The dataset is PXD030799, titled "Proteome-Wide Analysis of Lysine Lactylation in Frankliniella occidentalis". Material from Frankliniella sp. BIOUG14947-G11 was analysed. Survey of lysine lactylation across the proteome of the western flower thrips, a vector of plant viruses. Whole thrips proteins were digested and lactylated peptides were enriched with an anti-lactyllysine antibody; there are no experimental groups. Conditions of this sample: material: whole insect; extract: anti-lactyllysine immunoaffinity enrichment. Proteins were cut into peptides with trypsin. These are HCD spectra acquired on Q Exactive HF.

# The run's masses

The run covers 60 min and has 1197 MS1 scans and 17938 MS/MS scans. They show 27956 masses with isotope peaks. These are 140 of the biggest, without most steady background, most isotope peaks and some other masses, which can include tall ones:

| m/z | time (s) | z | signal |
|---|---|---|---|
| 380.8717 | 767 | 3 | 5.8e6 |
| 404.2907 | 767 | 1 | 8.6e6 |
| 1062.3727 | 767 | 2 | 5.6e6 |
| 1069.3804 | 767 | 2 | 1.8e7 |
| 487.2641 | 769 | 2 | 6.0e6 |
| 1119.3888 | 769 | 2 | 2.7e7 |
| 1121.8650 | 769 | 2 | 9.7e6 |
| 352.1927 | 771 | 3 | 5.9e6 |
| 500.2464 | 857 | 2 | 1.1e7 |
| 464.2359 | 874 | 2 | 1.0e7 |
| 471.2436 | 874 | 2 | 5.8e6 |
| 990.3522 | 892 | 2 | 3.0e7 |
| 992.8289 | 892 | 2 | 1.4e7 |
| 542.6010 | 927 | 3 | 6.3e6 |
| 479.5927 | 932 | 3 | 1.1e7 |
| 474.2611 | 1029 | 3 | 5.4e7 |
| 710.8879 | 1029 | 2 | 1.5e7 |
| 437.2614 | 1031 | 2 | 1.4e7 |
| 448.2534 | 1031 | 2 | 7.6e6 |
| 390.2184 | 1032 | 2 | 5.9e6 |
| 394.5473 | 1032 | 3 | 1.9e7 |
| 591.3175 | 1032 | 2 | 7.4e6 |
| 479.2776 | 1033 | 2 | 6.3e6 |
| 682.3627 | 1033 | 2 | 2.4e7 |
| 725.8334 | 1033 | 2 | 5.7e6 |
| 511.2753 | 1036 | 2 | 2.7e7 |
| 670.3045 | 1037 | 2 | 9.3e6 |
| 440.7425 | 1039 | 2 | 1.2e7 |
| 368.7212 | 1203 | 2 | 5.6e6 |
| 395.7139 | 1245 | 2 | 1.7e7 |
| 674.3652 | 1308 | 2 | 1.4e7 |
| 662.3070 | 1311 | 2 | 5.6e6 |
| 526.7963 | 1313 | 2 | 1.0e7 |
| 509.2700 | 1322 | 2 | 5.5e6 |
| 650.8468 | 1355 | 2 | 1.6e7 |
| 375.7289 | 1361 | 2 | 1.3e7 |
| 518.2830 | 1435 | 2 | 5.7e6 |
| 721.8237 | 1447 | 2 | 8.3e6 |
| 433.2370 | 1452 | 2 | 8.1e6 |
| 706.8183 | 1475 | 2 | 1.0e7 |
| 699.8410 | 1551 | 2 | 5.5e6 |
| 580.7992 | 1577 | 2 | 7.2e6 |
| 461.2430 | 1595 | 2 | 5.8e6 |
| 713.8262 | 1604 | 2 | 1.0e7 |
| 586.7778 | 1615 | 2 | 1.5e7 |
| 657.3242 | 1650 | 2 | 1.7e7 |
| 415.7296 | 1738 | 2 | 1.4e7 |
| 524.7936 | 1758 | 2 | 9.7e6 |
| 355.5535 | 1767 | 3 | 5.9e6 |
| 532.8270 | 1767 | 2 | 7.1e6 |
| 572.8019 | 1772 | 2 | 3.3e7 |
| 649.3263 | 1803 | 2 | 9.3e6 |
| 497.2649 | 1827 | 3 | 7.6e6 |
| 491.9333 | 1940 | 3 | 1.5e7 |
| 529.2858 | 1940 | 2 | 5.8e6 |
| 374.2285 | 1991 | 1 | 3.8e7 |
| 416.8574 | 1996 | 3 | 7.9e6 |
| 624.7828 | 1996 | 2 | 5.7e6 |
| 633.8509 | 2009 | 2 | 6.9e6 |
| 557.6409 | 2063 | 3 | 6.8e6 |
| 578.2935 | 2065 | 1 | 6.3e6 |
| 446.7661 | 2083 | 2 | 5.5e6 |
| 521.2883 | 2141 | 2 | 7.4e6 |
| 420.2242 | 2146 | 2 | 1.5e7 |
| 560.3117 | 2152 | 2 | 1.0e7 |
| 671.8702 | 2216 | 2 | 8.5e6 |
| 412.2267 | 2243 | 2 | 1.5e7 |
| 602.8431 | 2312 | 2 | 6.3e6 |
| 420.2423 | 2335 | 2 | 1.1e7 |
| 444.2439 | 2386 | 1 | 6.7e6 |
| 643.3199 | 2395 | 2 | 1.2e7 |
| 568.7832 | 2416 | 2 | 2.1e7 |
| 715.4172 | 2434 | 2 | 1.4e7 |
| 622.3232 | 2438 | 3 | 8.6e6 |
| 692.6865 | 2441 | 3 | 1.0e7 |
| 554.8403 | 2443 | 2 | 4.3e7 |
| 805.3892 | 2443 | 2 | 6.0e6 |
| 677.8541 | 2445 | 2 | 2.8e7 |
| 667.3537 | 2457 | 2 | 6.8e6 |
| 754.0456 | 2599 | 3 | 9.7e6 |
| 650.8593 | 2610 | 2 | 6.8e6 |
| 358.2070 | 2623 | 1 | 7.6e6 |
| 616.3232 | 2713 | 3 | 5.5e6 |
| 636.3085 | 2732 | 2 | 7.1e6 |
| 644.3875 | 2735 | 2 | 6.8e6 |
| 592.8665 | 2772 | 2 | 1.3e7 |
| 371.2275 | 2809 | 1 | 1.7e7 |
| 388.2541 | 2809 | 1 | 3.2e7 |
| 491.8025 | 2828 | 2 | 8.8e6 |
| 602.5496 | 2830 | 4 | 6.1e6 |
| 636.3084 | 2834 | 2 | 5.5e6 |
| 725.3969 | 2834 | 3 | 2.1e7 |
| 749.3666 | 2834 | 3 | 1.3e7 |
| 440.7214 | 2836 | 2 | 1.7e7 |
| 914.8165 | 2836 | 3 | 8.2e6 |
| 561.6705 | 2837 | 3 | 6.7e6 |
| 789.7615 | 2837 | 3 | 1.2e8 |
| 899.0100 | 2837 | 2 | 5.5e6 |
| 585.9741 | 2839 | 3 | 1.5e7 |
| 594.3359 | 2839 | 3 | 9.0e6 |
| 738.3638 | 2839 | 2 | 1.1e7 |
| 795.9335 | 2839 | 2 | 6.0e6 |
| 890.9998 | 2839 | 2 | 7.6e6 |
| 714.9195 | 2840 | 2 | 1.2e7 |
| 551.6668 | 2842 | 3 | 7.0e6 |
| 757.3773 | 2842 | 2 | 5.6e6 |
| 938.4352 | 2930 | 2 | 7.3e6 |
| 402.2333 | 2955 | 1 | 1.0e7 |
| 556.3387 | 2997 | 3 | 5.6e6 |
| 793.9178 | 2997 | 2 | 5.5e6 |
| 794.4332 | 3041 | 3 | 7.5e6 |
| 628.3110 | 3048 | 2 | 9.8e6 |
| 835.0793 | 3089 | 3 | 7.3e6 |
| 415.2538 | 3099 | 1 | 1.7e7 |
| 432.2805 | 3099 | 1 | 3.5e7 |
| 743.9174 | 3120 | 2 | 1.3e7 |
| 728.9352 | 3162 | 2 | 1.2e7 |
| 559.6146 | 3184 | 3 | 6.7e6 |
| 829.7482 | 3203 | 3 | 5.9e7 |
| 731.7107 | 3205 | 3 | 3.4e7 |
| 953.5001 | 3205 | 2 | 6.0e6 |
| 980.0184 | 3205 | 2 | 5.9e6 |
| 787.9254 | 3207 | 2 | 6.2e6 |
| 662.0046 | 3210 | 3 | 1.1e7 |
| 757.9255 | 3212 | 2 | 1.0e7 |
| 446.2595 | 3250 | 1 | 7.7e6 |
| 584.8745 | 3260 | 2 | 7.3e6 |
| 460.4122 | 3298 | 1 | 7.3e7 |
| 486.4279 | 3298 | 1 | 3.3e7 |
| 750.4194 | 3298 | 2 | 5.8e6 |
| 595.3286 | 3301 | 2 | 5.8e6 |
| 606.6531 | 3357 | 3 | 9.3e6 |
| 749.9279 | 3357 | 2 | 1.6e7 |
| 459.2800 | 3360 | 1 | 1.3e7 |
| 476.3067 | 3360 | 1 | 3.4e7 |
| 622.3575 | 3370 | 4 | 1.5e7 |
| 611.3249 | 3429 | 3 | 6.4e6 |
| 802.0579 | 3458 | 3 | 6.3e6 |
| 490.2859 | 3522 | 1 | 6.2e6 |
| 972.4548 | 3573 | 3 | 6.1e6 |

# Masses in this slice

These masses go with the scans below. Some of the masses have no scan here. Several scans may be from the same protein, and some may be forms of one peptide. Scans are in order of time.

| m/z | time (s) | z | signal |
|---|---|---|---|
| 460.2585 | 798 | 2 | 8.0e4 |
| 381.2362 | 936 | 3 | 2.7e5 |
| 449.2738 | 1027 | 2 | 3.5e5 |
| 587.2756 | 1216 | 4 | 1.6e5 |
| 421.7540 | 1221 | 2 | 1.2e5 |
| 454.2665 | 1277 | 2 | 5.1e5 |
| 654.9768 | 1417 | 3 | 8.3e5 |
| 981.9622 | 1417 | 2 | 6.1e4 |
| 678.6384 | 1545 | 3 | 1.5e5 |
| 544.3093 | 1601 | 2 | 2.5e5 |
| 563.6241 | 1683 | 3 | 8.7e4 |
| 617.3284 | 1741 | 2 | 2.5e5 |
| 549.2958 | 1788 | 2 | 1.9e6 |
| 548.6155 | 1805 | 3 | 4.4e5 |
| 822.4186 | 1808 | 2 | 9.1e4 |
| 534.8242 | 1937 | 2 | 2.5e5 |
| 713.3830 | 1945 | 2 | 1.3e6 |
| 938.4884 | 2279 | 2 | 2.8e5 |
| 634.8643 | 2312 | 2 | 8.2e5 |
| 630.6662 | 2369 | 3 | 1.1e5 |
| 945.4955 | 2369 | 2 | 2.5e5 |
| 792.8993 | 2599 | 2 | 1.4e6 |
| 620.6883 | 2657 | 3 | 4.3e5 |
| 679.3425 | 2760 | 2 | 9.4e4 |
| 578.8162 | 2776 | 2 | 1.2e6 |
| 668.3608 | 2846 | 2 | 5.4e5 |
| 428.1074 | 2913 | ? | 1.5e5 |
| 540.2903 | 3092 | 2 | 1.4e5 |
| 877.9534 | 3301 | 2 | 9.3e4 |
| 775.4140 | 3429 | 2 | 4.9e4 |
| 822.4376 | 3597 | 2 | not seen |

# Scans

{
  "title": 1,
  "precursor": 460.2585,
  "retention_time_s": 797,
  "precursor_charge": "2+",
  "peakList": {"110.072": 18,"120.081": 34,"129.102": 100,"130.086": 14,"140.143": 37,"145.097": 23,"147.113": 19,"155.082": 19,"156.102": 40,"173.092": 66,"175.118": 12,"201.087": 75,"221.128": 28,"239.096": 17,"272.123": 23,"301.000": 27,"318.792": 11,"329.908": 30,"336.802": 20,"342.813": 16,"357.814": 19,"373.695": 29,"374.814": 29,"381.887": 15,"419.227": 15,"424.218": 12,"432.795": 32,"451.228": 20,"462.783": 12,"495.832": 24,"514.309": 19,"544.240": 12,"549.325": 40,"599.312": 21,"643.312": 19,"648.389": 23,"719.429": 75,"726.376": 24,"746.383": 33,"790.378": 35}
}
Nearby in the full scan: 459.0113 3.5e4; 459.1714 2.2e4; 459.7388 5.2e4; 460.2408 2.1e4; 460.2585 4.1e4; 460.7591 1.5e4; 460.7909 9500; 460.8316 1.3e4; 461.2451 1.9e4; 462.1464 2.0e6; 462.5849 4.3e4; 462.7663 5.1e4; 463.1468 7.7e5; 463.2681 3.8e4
Peak annotations:
147.113: y1+
549.325: y4+
648.389: y5+
719.429: y6+
201.087: b2+
272.123: b3+
129.102: y1-H2O+
130.086: y1-NH3+
173.092: a2+
Peptide matches:
#1 AEAVTK[Lactyl]TK, probability 90%
Source protein: 10 kDa heat shock protein, mitochondrial (LOC113208009, A0A6J1SMR1, Frankliniella occidentalis)

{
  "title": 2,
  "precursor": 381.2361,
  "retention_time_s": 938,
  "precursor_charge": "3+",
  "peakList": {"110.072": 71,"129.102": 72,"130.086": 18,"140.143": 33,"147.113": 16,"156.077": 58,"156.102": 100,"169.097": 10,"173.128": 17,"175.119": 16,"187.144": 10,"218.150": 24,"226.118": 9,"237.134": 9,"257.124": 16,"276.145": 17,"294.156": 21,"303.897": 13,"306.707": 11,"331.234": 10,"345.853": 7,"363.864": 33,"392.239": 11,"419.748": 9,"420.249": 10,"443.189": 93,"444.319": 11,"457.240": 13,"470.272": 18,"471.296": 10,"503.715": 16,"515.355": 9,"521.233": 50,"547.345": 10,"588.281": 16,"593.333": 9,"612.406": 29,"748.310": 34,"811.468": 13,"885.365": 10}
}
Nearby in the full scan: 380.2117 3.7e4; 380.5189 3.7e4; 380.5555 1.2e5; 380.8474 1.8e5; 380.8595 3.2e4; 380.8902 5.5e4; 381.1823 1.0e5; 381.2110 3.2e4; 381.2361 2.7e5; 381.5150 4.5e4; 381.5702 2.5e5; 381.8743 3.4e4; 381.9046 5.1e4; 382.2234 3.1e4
Peak annotations:
147.113: y1+
218.150: y2+
331.234: y3+
444.319: y4+
515.355: y5+
612.406: y6+
306.707: y6++
471.296: y9++
811.468: b7+
129.102: y1-H2O+
130.086: y1-NH3+
173.128: a1+
Peptide matches:
#1 K[Lactyl]SNKPALIAK, probability 85%
#2 KSNK[Lactyl]PALIAK, probability 5%
Source protein: Probable elongation factor 1-delta isoform X1 (LOC113218097, A0A6J1TMP8, Frankliniella occidentalis)

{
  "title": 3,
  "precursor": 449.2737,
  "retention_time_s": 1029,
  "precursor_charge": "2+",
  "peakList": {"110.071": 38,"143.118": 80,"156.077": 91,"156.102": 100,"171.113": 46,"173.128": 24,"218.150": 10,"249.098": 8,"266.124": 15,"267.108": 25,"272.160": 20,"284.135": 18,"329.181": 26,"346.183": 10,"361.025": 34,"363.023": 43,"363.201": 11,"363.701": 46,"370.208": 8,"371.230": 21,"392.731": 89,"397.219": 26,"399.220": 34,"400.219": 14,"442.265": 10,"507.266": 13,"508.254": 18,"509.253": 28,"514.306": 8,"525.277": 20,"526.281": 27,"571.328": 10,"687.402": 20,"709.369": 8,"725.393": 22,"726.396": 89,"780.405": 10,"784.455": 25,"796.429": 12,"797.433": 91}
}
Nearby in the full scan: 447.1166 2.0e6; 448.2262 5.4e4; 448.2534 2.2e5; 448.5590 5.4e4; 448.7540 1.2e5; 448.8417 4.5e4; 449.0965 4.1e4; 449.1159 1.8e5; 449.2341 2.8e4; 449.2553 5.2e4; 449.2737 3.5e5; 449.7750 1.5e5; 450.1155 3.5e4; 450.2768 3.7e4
Peak annotations:
687.402: y6+
784.455: y7+
392.731: y7++
272.160: y2-H2O+
Peptide matches:
#1 IPAKTPAK[Lactyl], probability 30%
Source protein: Probable elongation factor 1-delta isoform X1 (LOC113218097, A0A6J1TMP8, Frankliniella occidentalis), if the peptide is right

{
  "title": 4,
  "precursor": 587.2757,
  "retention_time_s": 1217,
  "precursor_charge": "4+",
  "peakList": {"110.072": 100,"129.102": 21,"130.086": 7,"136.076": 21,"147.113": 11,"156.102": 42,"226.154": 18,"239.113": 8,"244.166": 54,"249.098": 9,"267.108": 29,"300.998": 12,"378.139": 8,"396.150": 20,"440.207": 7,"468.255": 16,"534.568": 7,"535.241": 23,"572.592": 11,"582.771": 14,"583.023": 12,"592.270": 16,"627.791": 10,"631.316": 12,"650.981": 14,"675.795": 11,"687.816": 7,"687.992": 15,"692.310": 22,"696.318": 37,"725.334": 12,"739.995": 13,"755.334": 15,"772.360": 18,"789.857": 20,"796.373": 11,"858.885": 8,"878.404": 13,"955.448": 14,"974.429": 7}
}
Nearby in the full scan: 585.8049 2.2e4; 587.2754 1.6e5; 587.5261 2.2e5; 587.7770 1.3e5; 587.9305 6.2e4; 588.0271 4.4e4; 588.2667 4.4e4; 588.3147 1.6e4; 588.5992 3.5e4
Peak annotations:
147.113: y1+
244.166: y2+
468.255: y4+
631.316: y5+
627.791: y10++
696.318: y11++
796.373: y12++
650.981: y15+++
267.108: b2+
396.150: b3+
592.270: b5+
755.334: b6+
955.448: b7+
675.795: b10++
725.334: b11++
789.857: b12++
572.592: b13+++
129.102: y1-H2O+
130.086: y1-NH3+
226.154: y2-H2O+
440.207: y7-H2O++
249.098: b2-H2O+
378.139: b3-H2O+
974.429: b15-H2O++
239.113: a2+
582.771: parent-H2O++++
110.072: imm H
136.076: imm Y
583.023: parent-H2O++++ 13C
Peptide matches:
#1 HEEPVYK[Lactyl]HEEVEHYSHPK, probability 90%
Source protein: Cuticle protein 18.6-like (LOC113218461, A0A6J1TM57, Frankliniella occidentalis)

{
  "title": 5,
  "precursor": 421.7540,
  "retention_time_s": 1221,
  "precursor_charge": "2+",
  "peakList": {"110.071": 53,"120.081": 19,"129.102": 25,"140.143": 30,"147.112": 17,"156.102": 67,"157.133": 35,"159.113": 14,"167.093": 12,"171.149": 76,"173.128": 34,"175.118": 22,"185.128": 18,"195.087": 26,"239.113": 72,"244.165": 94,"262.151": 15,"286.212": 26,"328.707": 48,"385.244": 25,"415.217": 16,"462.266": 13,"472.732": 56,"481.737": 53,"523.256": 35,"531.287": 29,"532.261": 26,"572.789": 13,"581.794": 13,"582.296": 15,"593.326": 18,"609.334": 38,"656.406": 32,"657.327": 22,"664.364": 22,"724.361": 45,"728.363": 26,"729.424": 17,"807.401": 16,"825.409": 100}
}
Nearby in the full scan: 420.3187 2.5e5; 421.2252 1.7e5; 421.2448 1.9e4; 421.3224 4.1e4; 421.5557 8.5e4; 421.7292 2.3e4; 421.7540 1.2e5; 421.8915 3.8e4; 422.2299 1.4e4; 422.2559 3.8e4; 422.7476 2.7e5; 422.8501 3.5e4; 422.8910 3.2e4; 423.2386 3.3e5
Peak annotations:
147.112: y1+
244.165: y2+
185.128: b2+
385.244: b3+
129.102: y1-H2O+
157.133: a2+
Peptide matches:
#1 IAK[Lactyl]VDPK, probability 75%
Source protein: Ester hydrolase C11orf54 homolog (LOC113214808, A0A6J1TED1, Frankliniella occidentalis), if the peptide is right

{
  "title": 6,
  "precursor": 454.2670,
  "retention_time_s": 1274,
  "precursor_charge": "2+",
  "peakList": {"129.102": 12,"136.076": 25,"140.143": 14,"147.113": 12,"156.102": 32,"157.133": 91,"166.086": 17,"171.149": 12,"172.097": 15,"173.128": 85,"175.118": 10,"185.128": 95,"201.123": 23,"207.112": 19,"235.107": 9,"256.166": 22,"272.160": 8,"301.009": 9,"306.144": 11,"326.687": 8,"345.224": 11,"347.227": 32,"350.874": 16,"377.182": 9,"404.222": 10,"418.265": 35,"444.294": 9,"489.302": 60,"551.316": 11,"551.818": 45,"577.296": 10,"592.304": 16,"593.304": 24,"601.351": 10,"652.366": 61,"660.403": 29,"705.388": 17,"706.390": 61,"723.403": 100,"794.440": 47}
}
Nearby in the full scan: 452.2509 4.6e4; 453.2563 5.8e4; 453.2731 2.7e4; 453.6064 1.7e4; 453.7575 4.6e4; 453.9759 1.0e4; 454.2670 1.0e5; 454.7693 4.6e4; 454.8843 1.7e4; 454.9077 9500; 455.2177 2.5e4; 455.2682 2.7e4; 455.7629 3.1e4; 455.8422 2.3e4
Peak annotations:
147.113: y1+
347.227: y2+
418.265: y3+
489.302: y4+
652.366: y5+
326.687: y5++
723.403: y6+
794.440: y7+
185.128: b2+
256.166: b3+
129.102: y1-H2O+
157.133: a2+
207.112: int. AY-CO
235.107: int. AY
272.160: int. AK[Lactyl]
306.144: int. AAY
377.182: int. AAYA
136.076: imm Y
Peptide matches:
#1 LAAYAAK[Lactyl]K, probability 90%
Source protein: Probable elongation factor 1-delta isoform X1 (LOC113218097, A0A6J1TMP8, Frankliniella occidentalis)

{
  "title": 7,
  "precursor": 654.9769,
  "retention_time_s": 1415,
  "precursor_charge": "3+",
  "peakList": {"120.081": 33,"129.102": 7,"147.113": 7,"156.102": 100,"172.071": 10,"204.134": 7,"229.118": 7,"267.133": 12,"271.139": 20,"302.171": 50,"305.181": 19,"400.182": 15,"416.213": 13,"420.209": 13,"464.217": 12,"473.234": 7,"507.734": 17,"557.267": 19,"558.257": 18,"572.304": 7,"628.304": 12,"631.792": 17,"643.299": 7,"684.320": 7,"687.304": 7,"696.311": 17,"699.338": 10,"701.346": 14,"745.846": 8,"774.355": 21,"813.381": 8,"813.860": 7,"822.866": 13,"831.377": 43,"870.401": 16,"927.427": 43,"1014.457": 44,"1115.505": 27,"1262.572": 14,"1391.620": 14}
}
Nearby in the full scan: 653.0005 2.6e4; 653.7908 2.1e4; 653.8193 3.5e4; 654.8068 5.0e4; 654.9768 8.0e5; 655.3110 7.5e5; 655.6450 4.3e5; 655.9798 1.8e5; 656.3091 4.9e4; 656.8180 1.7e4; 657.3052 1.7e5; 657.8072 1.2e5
Peak annotations:
147.113: y1+
204.134: y2+
305.181: y3+
420.209: y4+
557.267: y5+
628.304: y6+
699.338: y7+
813.381: y8+
870.401: y9+
927.427: y10+
464.217: y10++
1014.457: y11+
507.734: y11++
1115.505: y12+
558.257: y12++
1262.572: y13+
631.792: y13++
1391.620: y14+
696.311: y14++
745.846: y15++
774.355: y16++
831.377: y17++
302.171: b2+
416.213: b3+
473.234: b4+
572.304: b5+
701.346: b6+
129.102: y1-H2O+
687.304: y14-H2O++
822.866: y17-NH3++
684.320: b6-NH3+
172.071: int. NG
229.118: int. VE
271.139: int. NGV
400.182: int. NGVE
120.081: imm F
Peptide matches:
#1 TK[Lactyl]NGVEFTSGGNAAHDTGK, probability 90%
Source protein: Voltage-dependent anion-selective channel (LOC113202320, A0A6J1RZA3, Frankliniella occidentalis)

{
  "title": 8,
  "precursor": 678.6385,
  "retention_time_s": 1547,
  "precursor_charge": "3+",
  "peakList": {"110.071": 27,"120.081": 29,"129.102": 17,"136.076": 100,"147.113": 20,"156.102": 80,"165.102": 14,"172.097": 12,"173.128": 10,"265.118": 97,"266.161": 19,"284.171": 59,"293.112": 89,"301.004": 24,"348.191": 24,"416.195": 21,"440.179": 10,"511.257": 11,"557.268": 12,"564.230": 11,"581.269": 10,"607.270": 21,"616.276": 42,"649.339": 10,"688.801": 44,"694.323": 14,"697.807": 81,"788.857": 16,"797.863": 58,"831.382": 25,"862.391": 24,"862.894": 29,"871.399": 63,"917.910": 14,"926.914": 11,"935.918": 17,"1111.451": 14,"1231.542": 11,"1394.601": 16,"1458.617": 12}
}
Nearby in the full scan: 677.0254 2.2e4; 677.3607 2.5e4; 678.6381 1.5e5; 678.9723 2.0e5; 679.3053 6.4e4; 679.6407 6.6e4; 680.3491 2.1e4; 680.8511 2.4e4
Peak annotations:
147.113: y1+
284.171: y2+
557.268: y5+
694.323: y6+
831.382: y7+
416.195: y7++
1231.542: y11+
616.276: y11++
1394.601: y12+
697.807: y12++
797.863: y13++
871.399: y14++
581.269: y14+++
935.918: y15++
293.112: b2+
440.179: b3+
129.102: y1-H2O+
266.161: y2-H2O+
607.270: y11-H2O++
688.801: y12-H2O++
788.857: y13-H2O++
862.391: y14-H2O++
862.894: y14-NH3++
926.914: y15-H2O++
265.118: a2+
348.191: int. FK[Lactyl]
511.257: int. FK[Lactyl]Y
110.071: imm H
120.081: imm F
136.076: imm Y
Peptide matches:
#1 YEFK[Lactyl]YGVEDHHTGDHK, probability 90%
Source protein: Cuticle protein 18.6-like (LOC113218461, A0A6J1TM57, Frankliniella occidentalis)

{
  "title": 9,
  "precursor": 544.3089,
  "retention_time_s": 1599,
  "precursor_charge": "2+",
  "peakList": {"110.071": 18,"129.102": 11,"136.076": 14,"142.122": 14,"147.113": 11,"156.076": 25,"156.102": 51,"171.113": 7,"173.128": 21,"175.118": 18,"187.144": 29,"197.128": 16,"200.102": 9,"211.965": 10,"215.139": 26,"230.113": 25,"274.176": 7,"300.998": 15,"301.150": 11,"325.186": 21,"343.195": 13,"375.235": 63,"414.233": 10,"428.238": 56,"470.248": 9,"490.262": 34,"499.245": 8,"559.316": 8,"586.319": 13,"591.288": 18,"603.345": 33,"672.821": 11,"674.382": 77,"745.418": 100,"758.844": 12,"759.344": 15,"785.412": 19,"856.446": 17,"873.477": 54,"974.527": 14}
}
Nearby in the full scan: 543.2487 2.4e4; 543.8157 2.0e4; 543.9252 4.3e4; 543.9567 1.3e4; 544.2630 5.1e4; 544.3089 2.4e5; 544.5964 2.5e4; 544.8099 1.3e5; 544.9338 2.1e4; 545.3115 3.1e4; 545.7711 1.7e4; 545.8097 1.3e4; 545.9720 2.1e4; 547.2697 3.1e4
Peak annotations:
175.118: y1+
375.235: y2+
490.262: y3+
603.345: y4+
674.382: y5+
745.418: y6+
873.477: y7+
974.527: y8+
215.139: b2+
343.195: b3+
414.233: b4+
586.319: y4-NH3+
856.446: y7-NH3+
428.238: y7-H2O++
197.128: b2-H2O+
325.186: b3-H2O+
187.144: a2+
200.102: int. QA
230.113: int. TQ
301.150: int. TQA
Peptide matches:
#1 LTQAALDK[Lactyl]R, probability 90%
Source protein: Histone deacetylase (LOC113203698, A0A6J1RZI2, Frankliniella occidentalis)

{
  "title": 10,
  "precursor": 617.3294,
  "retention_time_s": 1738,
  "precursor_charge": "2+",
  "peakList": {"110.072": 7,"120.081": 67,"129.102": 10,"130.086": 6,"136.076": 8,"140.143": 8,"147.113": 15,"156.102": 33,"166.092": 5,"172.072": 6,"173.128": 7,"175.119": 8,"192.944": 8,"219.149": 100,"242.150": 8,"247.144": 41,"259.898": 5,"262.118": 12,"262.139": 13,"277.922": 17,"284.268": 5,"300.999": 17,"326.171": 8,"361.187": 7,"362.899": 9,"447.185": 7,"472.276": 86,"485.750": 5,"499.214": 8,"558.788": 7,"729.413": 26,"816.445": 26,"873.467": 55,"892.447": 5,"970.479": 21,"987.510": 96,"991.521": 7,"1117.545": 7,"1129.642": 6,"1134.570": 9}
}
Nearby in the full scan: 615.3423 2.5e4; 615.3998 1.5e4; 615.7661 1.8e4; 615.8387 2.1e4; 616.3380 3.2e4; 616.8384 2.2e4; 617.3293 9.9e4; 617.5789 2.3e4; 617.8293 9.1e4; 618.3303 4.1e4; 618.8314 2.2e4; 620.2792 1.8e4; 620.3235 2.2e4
Peak annotations:
147.113: y1+
262.139: y2+
472.276: y4+
729.413: y6+
816.445: y7+
873.467: y8+
987.510: y9+
1134.570: y10+
247.144: b2+
361.187: b3+
129.102: y1-H2O+
130.086: y1-NH3+
970.479: y9-NH3+
485.750: y9-NH3++
1117.545: y10-NH3+
558.788: y10-H2O++
219.149: a2+
172.072: int. NG
262.118: int. FN
326.171: int. PID
120.081: imm F
Peptide matches:
#1 VFNGSGK[Lactyl]PIDK, probability 90%
Source protein: Vacuolar proton pump subunit B (LOC113217450, A0A6J1TQZ6, Frankliniella occidentalis)

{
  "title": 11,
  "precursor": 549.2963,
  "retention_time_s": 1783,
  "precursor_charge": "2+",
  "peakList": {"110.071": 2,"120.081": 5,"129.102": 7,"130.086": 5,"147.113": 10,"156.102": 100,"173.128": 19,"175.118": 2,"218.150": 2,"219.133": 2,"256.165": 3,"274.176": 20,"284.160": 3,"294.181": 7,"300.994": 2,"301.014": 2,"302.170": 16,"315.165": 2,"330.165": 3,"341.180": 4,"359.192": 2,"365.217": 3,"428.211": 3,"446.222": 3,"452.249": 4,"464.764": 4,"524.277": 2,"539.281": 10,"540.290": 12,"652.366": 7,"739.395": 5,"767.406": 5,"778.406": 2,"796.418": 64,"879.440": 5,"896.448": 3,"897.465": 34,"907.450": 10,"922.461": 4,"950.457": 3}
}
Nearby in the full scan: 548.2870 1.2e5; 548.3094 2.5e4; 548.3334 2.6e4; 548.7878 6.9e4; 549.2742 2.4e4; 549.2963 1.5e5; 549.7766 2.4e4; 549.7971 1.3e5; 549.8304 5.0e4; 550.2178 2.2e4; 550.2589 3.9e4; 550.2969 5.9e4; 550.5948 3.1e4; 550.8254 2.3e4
Peak annotations:
147.113: y1+
294.181: y2+
365.217: y3+
452.249: y4+
539.281: y5+
652.366: y6+
739.395: y7+
796.418: y8+
897.465: y9+
302.170: b2+
359.192: b3+
446.222: b4+
129.102: y1-H2O+
130.086: y1-NH3+
778.406: y8-H2O+
284.160: b2-H2O+
341.180: b3-H2O+
428.211: b4-H2O+
173.128: a1+
274.176: a2+
540.290: parent-H2O++
120.081: imm F
Peptide matches:
#1 K[Lactyl]TGSISSAFK, probability 90%
Source protein: Voltage-dependent anion-selective channel (LOC113202320, A0A6J1RZA3, Frankliniella occidentalis)

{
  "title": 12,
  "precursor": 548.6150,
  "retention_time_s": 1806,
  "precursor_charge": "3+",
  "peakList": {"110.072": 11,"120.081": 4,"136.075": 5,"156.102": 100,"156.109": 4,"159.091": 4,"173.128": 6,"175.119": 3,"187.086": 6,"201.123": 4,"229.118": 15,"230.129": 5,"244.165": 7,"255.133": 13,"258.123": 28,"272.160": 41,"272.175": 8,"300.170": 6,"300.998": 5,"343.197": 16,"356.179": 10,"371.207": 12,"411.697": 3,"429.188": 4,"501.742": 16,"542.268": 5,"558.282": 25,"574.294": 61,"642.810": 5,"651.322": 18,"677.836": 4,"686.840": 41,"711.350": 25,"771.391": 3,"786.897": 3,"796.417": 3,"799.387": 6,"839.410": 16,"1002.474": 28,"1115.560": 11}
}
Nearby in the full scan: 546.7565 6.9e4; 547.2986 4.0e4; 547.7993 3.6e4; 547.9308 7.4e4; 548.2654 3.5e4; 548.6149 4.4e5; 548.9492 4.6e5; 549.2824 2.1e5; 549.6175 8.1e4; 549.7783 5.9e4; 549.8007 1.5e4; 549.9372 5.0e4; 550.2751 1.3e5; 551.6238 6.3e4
Peak annotations:
175.119: y1+
574.294: y5+
711.350: y6+
356.179: y6++
839.410: y7+
1002.474: y8+
501.742: y8++
1115.560: y9+
558.282: y9++
651.322: y10++
686.840: y11++
786.897: y12++
272.160: b2+
343.197: b3+
411.697: y7-NH3++
642.810: y10-NH3++
677.836: y11-H2O++
255.133: b2-NH3+
244.165: a2+
230.129: int. AW-CO
258.123: int. AW
272.175: int. WL-CO
300.170: int. WL
371.207: int. AWL
429.188: int. YQH
542.268: int. LYQH
110.072: imm H
136.075: imm Y
159.091: imm W
Peptide matches:
#1 AK[Lactyl]AWLYQHPQSSR, probability 90%
Source protein: Uroporphyrinogen decarboxylase (LOC113212486, A0A6J1T8J3, Frankliniella occidentalis)

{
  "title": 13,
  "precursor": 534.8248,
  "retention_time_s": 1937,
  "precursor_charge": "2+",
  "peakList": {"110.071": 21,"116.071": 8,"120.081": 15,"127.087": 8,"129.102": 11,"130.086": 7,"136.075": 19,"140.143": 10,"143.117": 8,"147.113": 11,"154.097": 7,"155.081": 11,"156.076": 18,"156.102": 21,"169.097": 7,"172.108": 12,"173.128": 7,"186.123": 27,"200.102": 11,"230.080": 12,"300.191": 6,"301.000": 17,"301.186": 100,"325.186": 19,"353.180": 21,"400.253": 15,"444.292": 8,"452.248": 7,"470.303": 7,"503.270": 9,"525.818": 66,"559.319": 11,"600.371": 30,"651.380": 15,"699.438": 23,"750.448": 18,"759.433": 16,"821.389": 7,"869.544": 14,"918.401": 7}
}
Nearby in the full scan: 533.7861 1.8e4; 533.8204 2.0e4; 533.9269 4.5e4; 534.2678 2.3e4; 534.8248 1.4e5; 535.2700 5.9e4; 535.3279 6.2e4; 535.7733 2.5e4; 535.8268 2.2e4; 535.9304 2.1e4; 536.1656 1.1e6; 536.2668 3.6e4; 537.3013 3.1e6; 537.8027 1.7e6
Peak annotations:
147.113: y1+
301.186: y3+
400.253: y4+
600.371: y5+
699.438: y6+
869.544: y8+
200.102: b2+
129.102: y1-H2O+
130.086: y1-NH3+
186.123: y2-H2O+
353.180: b4-NH3+
452.248: b5-NH3+
651.380: b6-H2O+
750.448: b7-H2O+
172.108: a2+
525.818: parent-H2O++
127.087: int. PG-CO
155.081: int. PG
300.191: int. VK[Lactyl]
Peptide matches:
#1 QAGLVK[Lactyl]VPGK, probability 90%
Source protein: Vacuolar proton pump subunit B (LOC113217450, A0A6J1TQZ6, Frankliniella occidentalis)

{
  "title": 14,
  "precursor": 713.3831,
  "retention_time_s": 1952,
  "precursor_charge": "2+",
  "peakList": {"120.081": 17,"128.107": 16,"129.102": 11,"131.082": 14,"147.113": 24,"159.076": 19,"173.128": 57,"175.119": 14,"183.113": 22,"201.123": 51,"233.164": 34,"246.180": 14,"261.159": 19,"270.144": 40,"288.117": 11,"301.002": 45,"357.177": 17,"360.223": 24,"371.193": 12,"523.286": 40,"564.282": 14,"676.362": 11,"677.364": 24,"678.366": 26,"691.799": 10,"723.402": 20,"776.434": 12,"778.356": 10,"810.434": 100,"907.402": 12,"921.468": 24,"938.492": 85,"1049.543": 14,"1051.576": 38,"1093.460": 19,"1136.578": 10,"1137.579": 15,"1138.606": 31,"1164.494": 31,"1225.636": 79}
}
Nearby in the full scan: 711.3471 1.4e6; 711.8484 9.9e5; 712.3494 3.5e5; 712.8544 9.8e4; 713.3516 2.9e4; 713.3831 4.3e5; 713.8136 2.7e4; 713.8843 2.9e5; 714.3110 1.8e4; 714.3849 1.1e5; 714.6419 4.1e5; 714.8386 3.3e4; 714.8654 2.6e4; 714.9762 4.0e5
Peak annotations:
147.113: y1+
246.180: y2+
360.223: y3+
523.286: y4+
723.402: y5+
810.434: y6+
938.492: y7+
1051.576: y8+
1138.606: y9+
1225.636: y10+
201.123: b2+
129.102: y1-H2O+
921.468: y7-NH3+
183.113: b2-H2O+
270.144: b3-H2O+
357.177: b4-H2O+
173.128: a2+
Peptide matches:
#1 VTSSLQSK[Lactyl]YNVK, probability 90%
Source protein: Voltage-dependent anion-selective channel (LOC113202320, A0A6J1RZA3, Frankliniella occidentalis)

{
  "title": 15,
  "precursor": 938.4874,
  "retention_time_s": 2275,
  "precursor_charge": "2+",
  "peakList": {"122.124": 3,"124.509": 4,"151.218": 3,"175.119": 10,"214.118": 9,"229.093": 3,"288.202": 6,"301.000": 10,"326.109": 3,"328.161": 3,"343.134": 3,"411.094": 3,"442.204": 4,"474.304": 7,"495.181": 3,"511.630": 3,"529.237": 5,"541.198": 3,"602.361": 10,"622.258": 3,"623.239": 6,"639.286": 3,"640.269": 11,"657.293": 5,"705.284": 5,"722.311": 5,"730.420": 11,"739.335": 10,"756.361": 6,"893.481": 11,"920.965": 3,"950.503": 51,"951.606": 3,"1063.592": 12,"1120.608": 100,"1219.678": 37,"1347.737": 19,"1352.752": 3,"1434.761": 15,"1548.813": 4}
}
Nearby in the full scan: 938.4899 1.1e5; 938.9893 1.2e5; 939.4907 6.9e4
Peak annotations:
175.119: y1+
288.202: y2+
474.304: y3+
602.361: y4+
730.420: y5+
893.481: y6+
950.503: y7+
1063.592: y8+
1120.608: y9+
1219.678: y10+
1347.737: y11+
1434.761: y12+
1548.813: y13+
214.118: b2+
328.161: b3+
442.204: b4+
529.237: b5+
657.293: b6+
756.361: b7+
639.286: b6-H2O+
640.269: b6-NH3+
739.335: b7-NH3+
229.093: int. NN
343.134: int. NNN
Peptide matches:
#1 VNNNSQVGLGYQQK[Carboxymethyl]LR, probability 75%
Source protein: Voltage-dependent anion-selective channel (LOC113202320, A0A6J1RZA3, Frankliniella occidentalis), if the peptide is right

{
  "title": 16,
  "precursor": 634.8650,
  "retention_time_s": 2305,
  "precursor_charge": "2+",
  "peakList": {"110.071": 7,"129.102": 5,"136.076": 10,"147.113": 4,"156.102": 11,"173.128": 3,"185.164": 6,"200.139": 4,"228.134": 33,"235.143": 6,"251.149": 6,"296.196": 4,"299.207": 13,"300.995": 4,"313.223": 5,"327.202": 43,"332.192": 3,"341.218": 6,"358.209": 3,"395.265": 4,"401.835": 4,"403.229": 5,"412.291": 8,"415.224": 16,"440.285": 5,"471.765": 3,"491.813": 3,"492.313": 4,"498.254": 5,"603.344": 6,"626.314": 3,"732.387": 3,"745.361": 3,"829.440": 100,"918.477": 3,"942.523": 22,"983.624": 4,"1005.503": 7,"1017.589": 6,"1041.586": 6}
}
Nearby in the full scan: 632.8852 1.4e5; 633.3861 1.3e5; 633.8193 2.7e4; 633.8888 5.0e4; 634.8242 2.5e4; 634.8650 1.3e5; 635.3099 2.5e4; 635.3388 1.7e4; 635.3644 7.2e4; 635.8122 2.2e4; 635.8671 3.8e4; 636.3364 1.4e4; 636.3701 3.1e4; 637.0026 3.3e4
Peak annotations:
147.113: y1+
332.192: y3+
403.229: y4+
603.344: y5+
732.387: y6+
829.440: y7+
415.224: y7++
942.523: y8+
471.765: y8++
1041.586: y9+
228.134: b3+
327.202: b4+
440.285: b5+
129.102: y1-H2O+
200.139: a3+
299.207: a4+
412.291: a5+
498.254: int. PEK[Lactyl]A
626.314: int. PEK[Lactyl]AQ
Peptide matches:
#1 GGIVIPEK[Lactyl]AQGK, probability 90%
Source protein: 10 kDa heat shock protein, mitochondrial (LOC113208009, A0A6J1SMR1, Frankliniella occidentalis)

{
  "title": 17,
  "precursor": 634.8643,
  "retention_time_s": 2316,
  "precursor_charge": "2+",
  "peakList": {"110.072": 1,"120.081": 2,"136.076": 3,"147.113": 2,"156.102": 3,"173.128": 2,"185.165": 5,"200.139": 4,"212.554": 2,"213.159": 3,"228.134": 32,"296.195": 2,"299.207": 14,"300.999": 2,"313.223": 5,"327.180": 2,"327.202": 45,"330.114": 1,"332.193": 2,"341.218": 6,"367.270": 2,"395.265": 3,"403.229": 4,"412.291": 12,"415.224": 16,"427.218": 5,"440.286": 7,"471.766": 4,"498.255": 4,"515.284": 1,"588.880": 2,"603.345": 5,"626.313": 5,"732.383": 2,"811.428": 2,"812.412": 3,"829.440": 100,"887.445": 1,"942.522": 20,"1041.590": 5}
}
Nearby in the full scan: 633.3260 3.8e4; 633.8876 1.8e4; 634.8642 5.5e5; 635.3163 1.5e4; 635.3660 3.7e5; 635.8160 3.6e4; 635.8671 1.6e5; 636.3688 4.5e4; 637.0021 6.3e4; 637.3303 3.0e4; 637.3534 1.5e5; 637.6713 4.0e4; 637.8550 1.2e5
Same precursor as scan 16 and at about the same time. Recurring here: scan 16's y4+, y5+, y6+, y7+, y7++, y8+, y8++ and y9+.
Peak annotations:
147.113: y1+
332.193: y3+
403.229: y4+
603.345: y5+
732.383: y6+
829.440: y7+
415.224: y7++
942.522: y8+
471.766: y8++
1041.590: y9+
228.134: b3+
327.202: b4+
440.286: b5+
811.428: y7-H2O+
812.412: y7-NH3+
200.139: a3+
299.207: a4+
412.291: a5+
185.165: int. IV-CO
213.159: int. IV
427.218: int. PEK[Lactyl]
498.255: int. PEK[Lactyl]A
626.313: int. PEK[Lactyl]AQ
Peptide matches:
#1 GGIVIPEK[Lactyl]AQGK, probability 90%
Source protein: 10 kDa heat shock protein, mitochondrial (LOC113208009, A0A6J1SMR1, Frankliniella occidentalis)

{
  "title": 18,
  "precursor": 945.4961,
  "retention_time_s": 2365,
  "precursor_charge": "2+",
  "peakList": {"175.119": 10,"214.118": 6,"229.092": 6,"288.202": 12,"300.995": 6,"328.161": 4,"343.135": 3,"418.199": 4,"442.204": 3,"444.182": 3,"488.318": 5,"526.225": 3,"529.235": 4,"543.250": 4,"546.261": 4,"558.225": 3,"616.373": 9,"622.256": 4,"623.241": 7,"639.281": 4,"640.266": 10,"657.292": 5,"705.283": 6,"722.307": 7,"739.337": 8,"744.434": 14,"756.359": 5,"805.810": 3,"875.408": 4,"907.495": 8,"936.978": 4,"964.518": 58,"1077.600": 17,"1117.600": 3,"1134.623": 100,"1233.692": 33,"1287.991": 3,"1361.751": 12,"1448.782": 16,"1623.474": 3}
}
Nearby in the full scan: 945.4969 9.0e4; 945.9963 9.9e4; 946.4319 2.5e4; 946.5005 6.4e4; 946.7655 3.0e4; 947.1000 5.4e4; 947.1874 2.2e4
Peak annotations:
175.119: y1+
288.202: y2+
488.318: y3+
616.373: y4+
744.434: y5+
907.495: y6+
964.518: y7+
1077.600: y8+
1134.623: y9+
1233.692: y10+
1361.751: y11+
1448.782: y12+
214.118: b2+
328.161: b3+
442.204: b4+
529.235: b5+
657.292: b6+
756.359: b7+
1117.600: y9-NH3+
639.281: b6-H2O+
640.266: b6-NH3+
739.337: b7-NH3+
936.978: parent-NH3++
229.092: int. NN
343.135: int. NNN
444.182: int. NNSQ
Peptide matches:
#1 VNNNSQVGLGYQQK[Lactyl]LR, probability 90%
Source protein: Voltage-dependent anion-selective channel (LOC113202320, A0A6J1RZA3, Frankliniella occidentalis)

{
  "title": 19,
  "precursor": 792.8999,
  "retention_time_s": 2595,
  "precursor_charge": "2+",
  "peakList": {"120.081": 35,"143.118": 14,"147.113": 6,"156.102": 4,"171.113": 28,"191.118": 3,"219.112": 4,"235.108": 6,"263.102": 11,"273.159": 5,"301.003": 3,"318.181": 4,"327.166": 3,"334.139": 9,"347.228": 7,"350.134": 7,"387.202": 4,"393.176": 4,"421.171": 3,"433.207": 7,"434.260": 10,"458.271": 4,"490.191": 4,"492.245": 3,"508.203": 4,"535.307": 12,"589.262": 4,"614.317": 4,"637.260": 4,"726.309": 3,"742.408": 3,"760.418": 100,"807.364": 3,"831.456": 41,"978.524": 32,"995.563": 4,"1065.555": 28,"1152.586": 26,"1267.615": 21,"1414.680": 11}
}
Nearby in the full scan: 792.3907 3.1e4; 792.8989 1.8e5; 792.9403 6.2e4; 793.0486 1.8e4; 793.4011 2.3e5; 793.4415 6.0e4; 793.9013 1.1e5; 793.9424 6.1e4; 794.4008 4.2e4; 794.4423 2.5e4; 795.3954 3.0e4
Peak annotations:
147.113: y1+
347.228: y2+
434.260: y3+
535.307: y4+
760.418: y6+
831.456: y7+
978.524: y8+
1065.555: y9+
1152.586: y10+
1267.615: y11+
1414.680: y12+
171.113: b2+
318.181: b3+
433.207: b4+
742.408: y6-H2O+
589.262: b6-H2O+
807.364: b8-H2O+
143.118: a2+
191.118: int. AF-CO
219.112: int. AF
235.108: int. SF
263.102: int. FD
327.166: int. PQT
334.139: int. AFD
350.134: int. FDS
393.176: int. SSFA
421.171: int. AFDS
614.317: int. PQTSK[Lactyl]
120.081: imm F
Peptide matches:
#1 VAFDSSFAPQTSK[Lactyl]K, probability 90%
Source protein: Voltage-dependent anion-selective channel (LOC113202320, A0A6J1RZA3, Frankliniella occidentalis)

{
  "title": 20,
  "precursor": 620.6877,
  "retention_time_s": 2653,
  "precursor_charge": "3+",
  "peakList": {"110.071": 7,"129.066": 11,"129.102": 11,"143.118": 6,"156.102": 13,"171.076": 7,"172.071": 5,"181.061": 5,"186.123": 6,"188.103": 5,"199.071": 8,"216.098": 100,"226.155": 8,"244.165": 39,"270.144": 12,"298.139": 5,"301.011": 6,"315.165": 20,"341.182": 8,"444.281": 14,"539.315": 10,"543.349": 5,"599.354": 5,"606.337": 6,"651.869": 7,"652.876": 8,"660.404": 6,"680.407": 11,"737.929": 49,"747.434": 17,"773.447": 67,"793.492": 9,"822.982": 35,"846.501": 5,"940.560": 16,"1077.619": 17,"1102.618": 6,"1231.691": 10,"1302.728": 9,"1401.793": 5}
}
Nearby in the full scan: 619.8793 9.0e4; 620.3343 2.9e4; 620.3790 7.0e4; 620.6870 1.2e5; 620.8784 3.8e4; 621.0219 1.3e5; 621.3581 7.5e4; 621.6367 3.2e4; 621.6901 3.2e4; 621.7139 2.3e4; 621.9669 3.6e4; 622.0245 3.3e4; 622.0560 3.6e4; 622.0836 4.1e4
Peak annotations:
244.165: y2+
444.281: y3+
543.349: y4+
680.407: y5+
793.492: y6+
940.560: y7+
1077.619: y8+
539.315: y8++
652.876: y10++
737.929: y12++
773.447: y13++
822.982: y14++
216.098: b2+
315.165: b3+
129.102: y1-H2O+
226.155: y2-H2O+
199.071: b2-NH3+
298.139: b3-NH3+
188.103: a2+
129.066: int. AG
110.071: imm H
Peptide matches:
#1 TNVAGLNLHFIHVK[Lactyl]PK, probability 90%
Source protein: Epoxide hydrolase (LOC113206119, A0A6J1SGX5, Frankliniella occidentalis)

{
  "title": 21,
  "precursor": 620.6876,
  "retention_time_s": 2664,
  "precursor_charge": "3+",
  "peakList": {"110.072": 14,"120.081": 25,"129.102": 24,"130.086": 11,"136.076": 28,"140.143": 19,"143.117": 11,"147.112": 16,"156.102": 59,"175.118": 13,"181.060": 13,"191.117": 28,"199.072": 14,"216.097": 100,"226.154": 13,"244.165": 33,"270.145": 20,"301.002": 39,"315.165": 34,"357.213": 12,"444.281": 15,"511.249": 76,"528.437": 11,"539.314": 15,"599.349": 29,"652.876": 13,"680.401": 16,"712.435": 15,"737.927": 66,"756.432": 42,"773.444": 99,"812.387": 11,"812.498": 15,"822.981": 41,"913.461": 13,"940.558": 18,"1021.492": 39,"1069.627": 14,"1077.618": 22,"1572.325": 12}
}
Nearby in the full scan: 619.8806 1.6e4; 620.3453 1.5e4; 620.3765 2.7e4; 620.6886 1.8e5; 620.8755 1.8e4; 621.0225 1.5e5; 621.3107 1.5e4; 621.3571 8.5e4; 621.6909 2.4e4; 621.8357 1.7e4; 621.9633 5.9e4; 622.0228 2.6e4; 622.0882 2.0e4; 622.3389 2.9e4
Same precursor as scan 20 and at about the same time. The peaks in common include that scan's y5+, y7+, y8+, y8++, y10++, y12++, y13++ and y14++.
Peak annotations:
147.112: y1+
244.165: y2+
444.281: y3+
680.401: y5+
940.558: y7+
1077.618: y8+
539.314: y8++
652.876: y10++
737.927: y12++
773.444: y13++
822.981: y14++
216.097: b2+
315.165: b3+
129.102: y1-H2O+
130.086: y1-NH3+
226.154: y2-H2O+
199.072: b2-NH3+
110.072: imm H
120.081: imm F
Peptide matches:
#1 TNVAGLNLHFIHVK[Lactyl]PK, probability 90%
Source protein: Epoxide hydrolase (LOC113206119, A0A6J1SGX5, Frankliniella occidentalis)

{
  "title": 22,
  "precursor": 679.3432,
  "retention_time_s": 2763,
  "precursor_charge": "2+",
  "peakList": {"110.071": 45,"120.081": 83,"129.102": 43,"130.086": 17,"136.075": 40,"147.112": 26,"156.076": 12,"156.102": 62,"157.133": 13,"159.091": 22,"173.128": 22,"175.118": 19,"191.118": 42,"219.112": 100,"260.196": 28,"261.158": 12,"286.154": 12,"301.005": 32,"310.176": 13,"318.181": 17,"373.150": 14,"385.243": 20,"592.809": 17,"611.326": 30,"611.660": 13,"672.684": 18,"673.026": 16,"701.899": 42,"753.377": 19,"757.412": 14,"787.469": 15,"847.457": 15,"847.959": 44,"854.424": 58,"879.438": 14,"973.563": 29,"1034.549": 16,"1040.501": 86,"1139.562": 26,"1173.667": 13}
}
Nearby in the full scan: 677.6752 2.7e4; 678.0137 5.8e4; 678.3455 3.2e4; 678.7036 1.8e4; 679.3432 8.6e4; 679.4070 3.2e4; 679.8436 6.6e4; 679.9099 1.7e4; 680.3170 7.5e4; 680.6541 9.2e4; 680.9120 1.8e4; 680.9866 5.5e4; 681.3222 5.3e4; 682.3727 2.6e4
Peak annotations:
147.112: y1+
310.176: y2+
753.377: y5+
854.424: y6+
1040.501: y7+
1139.562: y8+
219.112: b2+
318.181: b3+
129.102: y1-H2O+
130.086: y1-NH3+
191.118: a2+
286.154: int. VW
120.081: imm F
136.075: imm Y
159.091: imm W
Peptide matches:
#1 FAVWTNK[Lactyl]EYK, probability 90%
Source protein: Epoxide hydrolase (LOC113206119, A0A6J1SGX5, Frankliniella occidentalis)

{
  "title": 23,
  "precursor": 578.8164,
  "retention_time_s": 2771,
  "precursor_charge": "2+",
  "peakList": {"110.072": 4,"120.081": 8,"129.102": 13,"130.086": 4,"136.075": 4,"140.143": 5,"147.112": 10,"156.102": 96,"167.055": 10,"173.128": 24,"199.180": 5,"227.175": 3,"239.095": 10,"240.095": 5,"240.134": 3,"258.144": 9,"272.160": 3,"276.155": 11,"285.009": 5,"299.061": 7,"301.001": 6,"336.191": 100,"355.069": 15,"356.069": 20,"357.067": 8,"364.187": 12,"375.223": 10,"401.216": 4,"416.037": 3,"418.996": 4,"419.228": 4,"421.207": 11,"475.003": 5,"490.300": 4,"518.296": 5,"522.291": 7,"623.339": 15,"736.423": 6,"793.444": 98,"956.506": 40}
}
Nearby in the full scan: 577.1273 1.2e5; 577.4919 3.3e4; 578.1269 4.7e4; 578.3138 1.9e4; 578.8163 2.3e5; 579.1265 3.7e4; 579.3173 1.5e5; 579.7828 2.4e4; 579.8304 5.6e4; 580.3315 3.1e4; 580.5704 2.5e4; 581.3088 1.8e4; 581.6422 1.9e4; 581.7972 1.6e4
Peak annotations:
147.112: y1+
276.155: y2+
375.223: y3+
522.291: y4+
623.339: y5+
736.423: y6+
793.444: y7+
956.506: y8+
364.187: b2+
421.207: b3+
129.102: y1-H2O+
130.086: y1-NH3+
258.144: y2-H2O+
173.128: a1+
336.191: a2+
272.160: int. GLT
419.228: int. GLTF
120.081: imm F
136.075: imm Y
Peptide matches:
#1 K[Lactyl]YGLTFVEK, probability 90%
Source protein: Voltage-dependent anion-selective channel (LOC113202320, A0A6J1RZA3, Frankliniella occidentalis)

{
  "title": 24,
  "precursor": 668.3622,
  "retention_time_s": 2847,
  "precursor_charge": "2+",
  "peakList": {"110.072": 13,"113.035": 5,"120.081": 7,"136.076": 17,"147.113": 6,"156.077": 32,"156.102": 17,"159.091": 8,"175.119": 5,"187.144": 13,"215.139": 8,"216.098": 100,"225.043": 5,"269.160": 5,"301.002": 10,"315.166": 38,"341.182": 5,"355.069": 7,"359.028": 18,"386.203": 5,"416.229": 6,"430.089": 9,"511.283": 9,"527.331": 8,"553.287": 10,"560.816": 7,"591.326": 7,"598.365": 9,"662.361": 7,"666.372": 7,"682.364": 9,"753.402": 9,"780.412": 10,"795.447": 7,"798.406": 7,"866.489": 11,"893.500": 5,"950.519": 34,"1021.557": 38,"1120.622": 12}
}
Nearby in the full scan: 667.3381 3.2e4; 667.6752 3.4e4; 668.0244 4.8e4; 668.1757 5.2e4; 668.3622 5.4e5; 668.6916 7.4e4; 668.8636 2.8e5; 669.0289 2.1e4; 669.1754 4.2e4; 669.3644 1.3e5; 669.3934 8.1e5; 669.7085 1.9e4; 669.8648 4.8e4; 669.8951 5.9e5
Against scan 21, the neutral mass is about 524.33 Da lighter. The peaks in common include that scan's b2+ and b3+. Shifted by that mass, divided by the ion's charge: scan 21's y7+ to 416.229 (y3+ here), y8+ to 553.287 (y4+ here), y13++ to 511.283 (y9++ here), y14++ to 560.816 (y10++ here).
Peak annotations:
156.077: y1+
269.160: y2+
416.229: y3+
553.287: y4+
666.372: y5+
780.412: y6+
893.500: y7+
950.519: y8+
1021.557: y9+
511.283: y9++
1120.622: y10+
560.816: y10++
216.098: b2+
315.166: b3+
386.203: b4+
110.072: imm H
120.081: imm F
Peptide matches:
#1 TNVAGLNLHFIH, probability 99%
Source protein: Epoxide hydrolase (LOC113206119, A0A6J1SGX5, Frankliniella occidentalis)

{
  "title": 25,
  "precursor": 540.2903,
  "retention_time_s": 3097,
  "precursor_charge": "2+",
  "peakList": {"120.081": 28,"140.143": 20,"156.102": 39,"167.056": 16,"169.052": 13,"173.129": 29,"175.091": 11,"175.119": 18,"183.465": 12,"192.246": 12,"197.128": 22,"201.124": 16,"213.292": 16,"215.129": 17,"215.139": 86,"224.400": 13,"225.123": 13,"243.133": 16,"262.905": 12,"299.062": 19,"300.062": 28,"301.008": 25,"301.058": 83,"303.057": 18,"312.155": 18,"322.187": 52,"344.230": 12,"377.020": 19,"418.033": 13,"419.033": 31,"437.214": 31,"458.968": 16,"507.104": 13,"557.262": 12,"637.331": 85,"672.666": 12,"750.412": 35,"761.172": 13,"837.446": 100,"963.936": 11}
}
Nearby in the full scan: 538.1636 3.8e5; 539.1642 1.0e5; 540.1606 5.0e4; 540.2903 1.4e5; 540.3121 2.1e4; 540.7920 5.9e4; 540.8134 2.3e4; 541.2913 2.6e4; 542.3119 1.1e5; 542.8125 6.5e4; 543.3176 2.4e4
Peak annotations:
175.119: y1+
322.187: y2+
437.214: y3+
637.331: y4+
750.412: y5+
837.446: y6+
243.133: b2+
225.123: b2-H2O+
312.155: b3-H2O+
215.139: a2+
173.129: int. LS-CO
201.124: int. LS
120.081: imm F
Peptide matches:
#1 ELSLK[Lactyl]DFR, probability 90%
Source protein: thioredoxin-dependent peroxiredoxin (LOC113210309, A0A9C6U816, Frankliniella occidentalis)

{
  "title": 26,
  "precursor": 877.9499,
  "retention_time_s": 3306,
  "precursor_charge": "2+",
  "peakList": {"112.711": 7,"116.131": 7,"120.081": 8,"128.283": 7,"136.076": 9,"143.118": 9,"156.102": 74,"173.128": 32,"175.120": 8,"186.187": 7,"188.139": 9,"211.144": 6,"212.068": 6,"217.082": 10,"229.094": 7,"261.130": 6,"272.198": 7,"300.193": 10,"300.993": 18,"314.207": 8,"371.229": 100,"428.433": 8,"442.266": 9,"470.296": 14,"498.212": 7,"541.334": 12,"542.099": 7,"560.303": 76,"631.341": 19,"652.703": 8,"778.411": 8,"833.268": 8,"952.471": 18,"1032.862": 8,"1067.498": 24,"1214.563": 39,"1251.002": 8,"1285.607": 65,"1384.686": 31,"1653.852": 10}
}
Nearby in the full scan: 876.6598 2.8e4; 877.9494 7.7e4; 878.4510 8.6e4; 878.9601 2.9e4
Peak annotations:
560.303: y5+
631.341: y6+
778.411: y7+
952.471: y9+
1067.498: y10+
1214.563: y11+
1285.607: y12+
1384.686: y13+
371.229: b3+
470.296: b4+
541.334: b5+
143.118: a2+
272.198: int. K[Lactyl]V-CO
300.193: int. K[Lactyl]V
314.207: int. LK[Lactyl]
120.081: imm F
Peptide matches:
#1 GLK[Lactyl]VAFDSSFAPQTSK, probability 90%
Source protein: Voltage-dependent anion-selective channel (LOC113202320, A0A6J1RZA3, Frankliniella occidentalis)

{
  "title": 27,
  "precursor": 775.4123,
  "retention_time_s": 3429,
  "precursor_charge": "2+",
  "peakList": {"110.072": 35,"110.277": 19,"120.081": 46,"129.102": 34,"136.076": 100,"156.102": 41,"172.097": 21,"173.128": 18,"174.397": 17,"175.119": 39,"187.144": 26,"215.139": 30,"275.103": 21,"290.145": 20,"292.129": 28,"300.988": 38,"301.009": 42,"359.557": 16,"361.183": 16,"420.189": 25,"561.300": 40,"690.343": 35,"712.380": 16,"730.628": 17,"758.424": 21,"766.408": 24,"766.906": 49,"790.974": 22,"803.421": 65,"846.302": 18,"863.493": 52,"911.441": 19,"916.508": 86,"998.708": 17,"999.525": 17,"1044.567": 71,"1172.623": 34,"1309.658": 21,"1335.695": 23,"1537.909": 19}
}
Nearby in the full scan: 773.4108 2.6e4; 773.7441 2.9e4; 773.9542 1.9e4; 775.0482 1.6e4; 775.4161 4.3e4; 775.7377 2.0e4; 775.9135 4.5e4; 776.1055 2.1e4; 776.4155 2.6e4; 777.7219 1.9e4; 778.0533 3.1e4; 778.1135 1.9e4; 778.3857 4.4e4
Peak annotations:
175.119: y1+
290.145: y2+
361.183: y3+
561.300: y4+
690.343: y5+
803.421: y6+
916.508: y7+
1044.567: y8+
1172.623: y9+
1335.695: y10+
215.139: b2+
187.144: a2+
766.408: parent-H2O++
766.906: parent-NH3++
292.129: int. YQ
420.189: int. YQQ
136.076: imm Y
Peptide matches:
#1 LTYQQLLEK[Lactyl]ADR, probability 90%
Source protein: Medium-chain acyl-CoA ligase ACSF2, mitochondrial (LOC113207145, A0A6J1SLD5, Frankliniella occidentalis)

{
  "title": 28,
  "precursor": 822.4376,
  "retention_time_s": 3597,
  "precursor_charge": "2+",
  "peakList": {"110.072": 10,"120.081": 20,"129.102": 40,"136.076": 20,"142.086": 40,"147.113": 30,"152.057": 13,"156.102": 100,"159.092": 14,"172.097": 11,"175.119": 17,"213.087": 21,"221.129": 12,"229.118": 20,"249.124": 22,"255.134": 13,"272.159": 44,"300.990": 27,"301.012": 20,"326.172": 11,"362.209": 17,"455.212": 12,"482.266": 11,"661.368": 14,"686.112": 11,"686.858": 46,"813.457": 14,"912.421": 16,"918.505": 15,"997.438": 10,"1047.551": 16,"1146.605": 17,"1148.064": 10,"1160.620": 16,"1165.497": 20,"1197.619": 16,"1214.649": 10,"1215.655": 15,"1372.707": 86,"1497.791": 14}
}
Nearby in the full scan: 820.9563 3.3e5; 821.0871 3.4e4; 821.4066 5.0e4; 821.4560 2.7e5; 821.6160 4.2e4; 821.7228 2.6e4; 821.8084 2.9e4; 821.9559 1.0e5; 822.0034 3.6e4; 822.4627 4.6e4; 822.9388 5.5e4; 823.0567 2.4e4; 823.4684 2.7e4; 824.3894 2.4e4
Peak annotations:
147.113: y1+
661.368: y5+
918.505: y8+
1047.551: y9+
1160.620: y10+
1372.707: y12+
686.858: y12++
272.159: b2+
129.102: y1-H2O+
255.134: b2-NH3+
326.172: int. PDL
455.212: int. PDLE
159.092: imm W
Peptide matches:
#1 AK[Lactyl]PDLETGVQLSWK, probability 40%
Source protein: Voltage-dependent anion-selective channel (LOC113202320, A0A6J1RZA3, Frankliniella occidentalis), if the peptide is right

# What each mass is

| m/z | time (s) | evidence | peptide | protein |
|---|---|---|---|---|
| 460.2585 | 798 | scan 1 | AEAVTK[Lactyl]TK | 10 kDa heat shock protein, mitochondrial (A0A6J1SMR1) |
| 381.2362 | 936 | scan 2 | K[Lactyl]SNKPALIAK (site uncertain) | Probable elongation factor 1-delta isoform X1 (A0A6J1TMP8) |
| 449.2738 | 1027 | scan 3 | IPAKTPAK[Lactyl] (only a guess) | Probable elongation factor 1-delta isoform X1 (A0A6J1TMP8), if the peptide is right |
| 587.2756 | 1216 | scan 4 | HEEPVYK[Lactyl]HEEVEHYSHPK | Cuticle protein 18.6-like (A0A6J1TM57) |
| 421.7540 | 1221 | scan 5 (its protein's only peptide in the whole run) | IAK[Lactyl]VDPK (uncertain) | Ester hydrolase C11orf54 homolog (A0A6J1TED1), if the peptide is right (rests on one peptide) |
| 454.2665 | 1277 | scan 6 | LAAYAAK[Lactyl]K | Probable elongation factor 1-delta isoform X1 (A0A6J1TMP8) |
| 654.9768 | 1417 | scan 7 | TK[Lactyl]NGVEFTSGGNAAHDTGK | Voltage-dependent anion-selective channel (A0A6J1RZA3) |
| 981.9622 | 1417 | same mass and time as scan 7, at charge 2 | TK[Lactyl]NGVEFTSGGNAAHDTGK | Voltage-dependent anion-selective channel (A0A6J1RZA3) |
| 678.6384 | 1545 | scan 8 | YEFK[Lactyl]YGVEDHHTGDHK | Cuticle protein 18.6-like (A0A6J1TM57) |
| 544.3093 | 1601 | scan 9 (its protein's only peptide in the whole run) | LTQAALDK[Lactyl]R | Histone deacetylase (A0A6J1RZI2) (rests on one peptide) |
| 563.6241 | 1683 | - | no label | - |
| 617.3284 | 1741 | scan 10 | VFNGSGK[Lactyl]PIDK | Vacuolar proton pump subunit B (A0A6J1TQZ6) |
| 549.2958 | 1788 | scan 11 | K[Lactyl]TGSISSAFK | Voltage-dependent anion-selective channel (A0A6J1RZA3) |
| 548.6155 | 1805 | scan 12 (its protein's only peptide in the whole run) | AK[Lactyl]AWLYQHPQSSR | Uroporphyrinogen decarboxylase (A0A6J1T8J3) (rests on one peptide) |
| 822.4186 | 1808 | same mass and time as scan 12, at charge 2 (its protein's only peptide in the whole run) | AK[Lactyl]AWLYQHPQSSR | Uroporphyrinogen decarboxylase (A0A6J1T8J3) (rests on one peptide) |
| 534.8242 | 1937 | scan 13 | QAGLVK[Lactyl]VPGK | Vacuolar proton pump subunit B (A0A6J1TQZ6) |
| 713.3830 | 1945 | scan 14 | VTSSLQSK[Lactyl]YNVK | Voltage-dependent anion-selective channel (A0A6J1RZA3) |
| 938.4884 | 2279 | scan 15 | VNNNSQVGLGYQQK[Carboxymethyl]LR (uncertain) | Voltage-dependent anion-selective channel (A0A6J1RZA3), if the peptide is right |
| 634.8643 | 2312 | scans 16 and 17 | GGIVIPEK[Lactyl]AQGK | 10 kDa heat shock protein, mitochondrial (A0A6J1SMR1) |
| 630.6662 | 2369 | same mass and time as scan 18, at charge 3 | VNNNSQVGLGYQQK[Lactyl]LR | Voltage-dependent anion-selective channel (A0A6J1RZA3) |
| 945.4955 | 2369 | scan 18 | VNNNSQVGLGYQQK[Lactyl]LR | Voltage-dependent anion-selective channel (A0A6J1RZA3) |
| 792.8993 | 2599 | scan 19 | VAFDSSFAPQTSK[Lactyl]K | Voltage-dependent anion-selective channel (A0A6J1RZA3) |
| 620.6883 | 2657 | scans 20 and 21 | TNVAGLNLHFIHVK[Lactyl]PK | Epoxide hydrolase (A0A6J1SGX5) |
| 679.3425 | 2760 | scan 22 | FAVWTNK[Lactyl]EYK | Epoxide hydrolase (A0A6J1SGX5) |
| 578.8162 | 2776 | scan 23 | K[Lactyl]YGLTFVEK | Voltage-dependent anion-selective channel (A0A6J1RZA3) |
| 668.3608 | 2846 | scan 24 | TNVAGLNLHFIH | Epoxide hydrolase (A0A6J1SGX5) |
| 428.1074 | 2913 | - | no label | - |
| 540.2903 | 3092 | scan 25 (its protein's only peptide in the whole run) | ELSLK[Lactyl]DFR | thioredoxin-dependent peroxiredoxin (A0A9C6U816) (rests on one peptide) |
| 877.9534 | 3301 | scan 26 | GLK[Lactyl]VAFDSSFAPQTSK | Voltage-dependent anion-selective channel (A0A6J1RZA3) |
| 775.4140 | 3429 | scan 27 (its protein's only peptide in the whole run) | LTYQQLLEK[Lactyl]ADR | Medium-chain acyl-CoA ligase ACSF2, mitochondrial (A0A6J1SLD5) (rests on one peptide) |
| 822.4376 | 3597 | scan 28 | AK[Lactyl]PDLETGVQLSWK (only a guess) | Voltage-dependent anion-selective channel (A0A6J1RZA3), if the peptide is right |

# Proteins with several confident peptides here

- Scans 1, 16 and 17: 2 peptides of 10 kDa heat shock protein, mitochondrial (LOC113208009, A0A6J1SMR1, Frankliniella occidentalis). These scans cover residues 28-47 of its 110 residues.
- Scans 2 and 6: 2 peptides of Probable elongation factor 1-delta isoform X1 (LOC113218097, A0A6J1TMP8, Frankliniella occidentalis). These scans cover residues 300-316 of its 402 residues. Scan 3 may belong here too.
- Scans 4 and 8: 2 peptides of Cuticle protein 18.6-like (LOC113218461, A0A6J1TM57, Frankliniella occidentalis). These scans cover residues 80-113 of its 170 residues.
- Scans 7, 11, 14, 18, 19, 23 and 26: 7 peptides of Voltage-dependent anion-selective channel (LOC113202320, A0A6J1RZA3, Frankliniella occidentalis). These scans cover residues 34-73, 93-118 and 236-251 of its 282 residues. Scans 15 and 28 may belong here too.
- Scans 10 and 13: 2 peptides of Vacuolar proton pump subunit B (LOC113217450, A0A6J1TQZ6, Frankliniella occidentalis). These scans cover residues 116-126 and 194-203 of its 497 residues.
- Scans 20, 21, 22 and 24: 3 peptides of Epoxide hydrolase (LOC113206119, A0A6J1SGX5, Frankliniella occidentalis). These scans cover residues 123-138 and 329-338 of its 459 residues.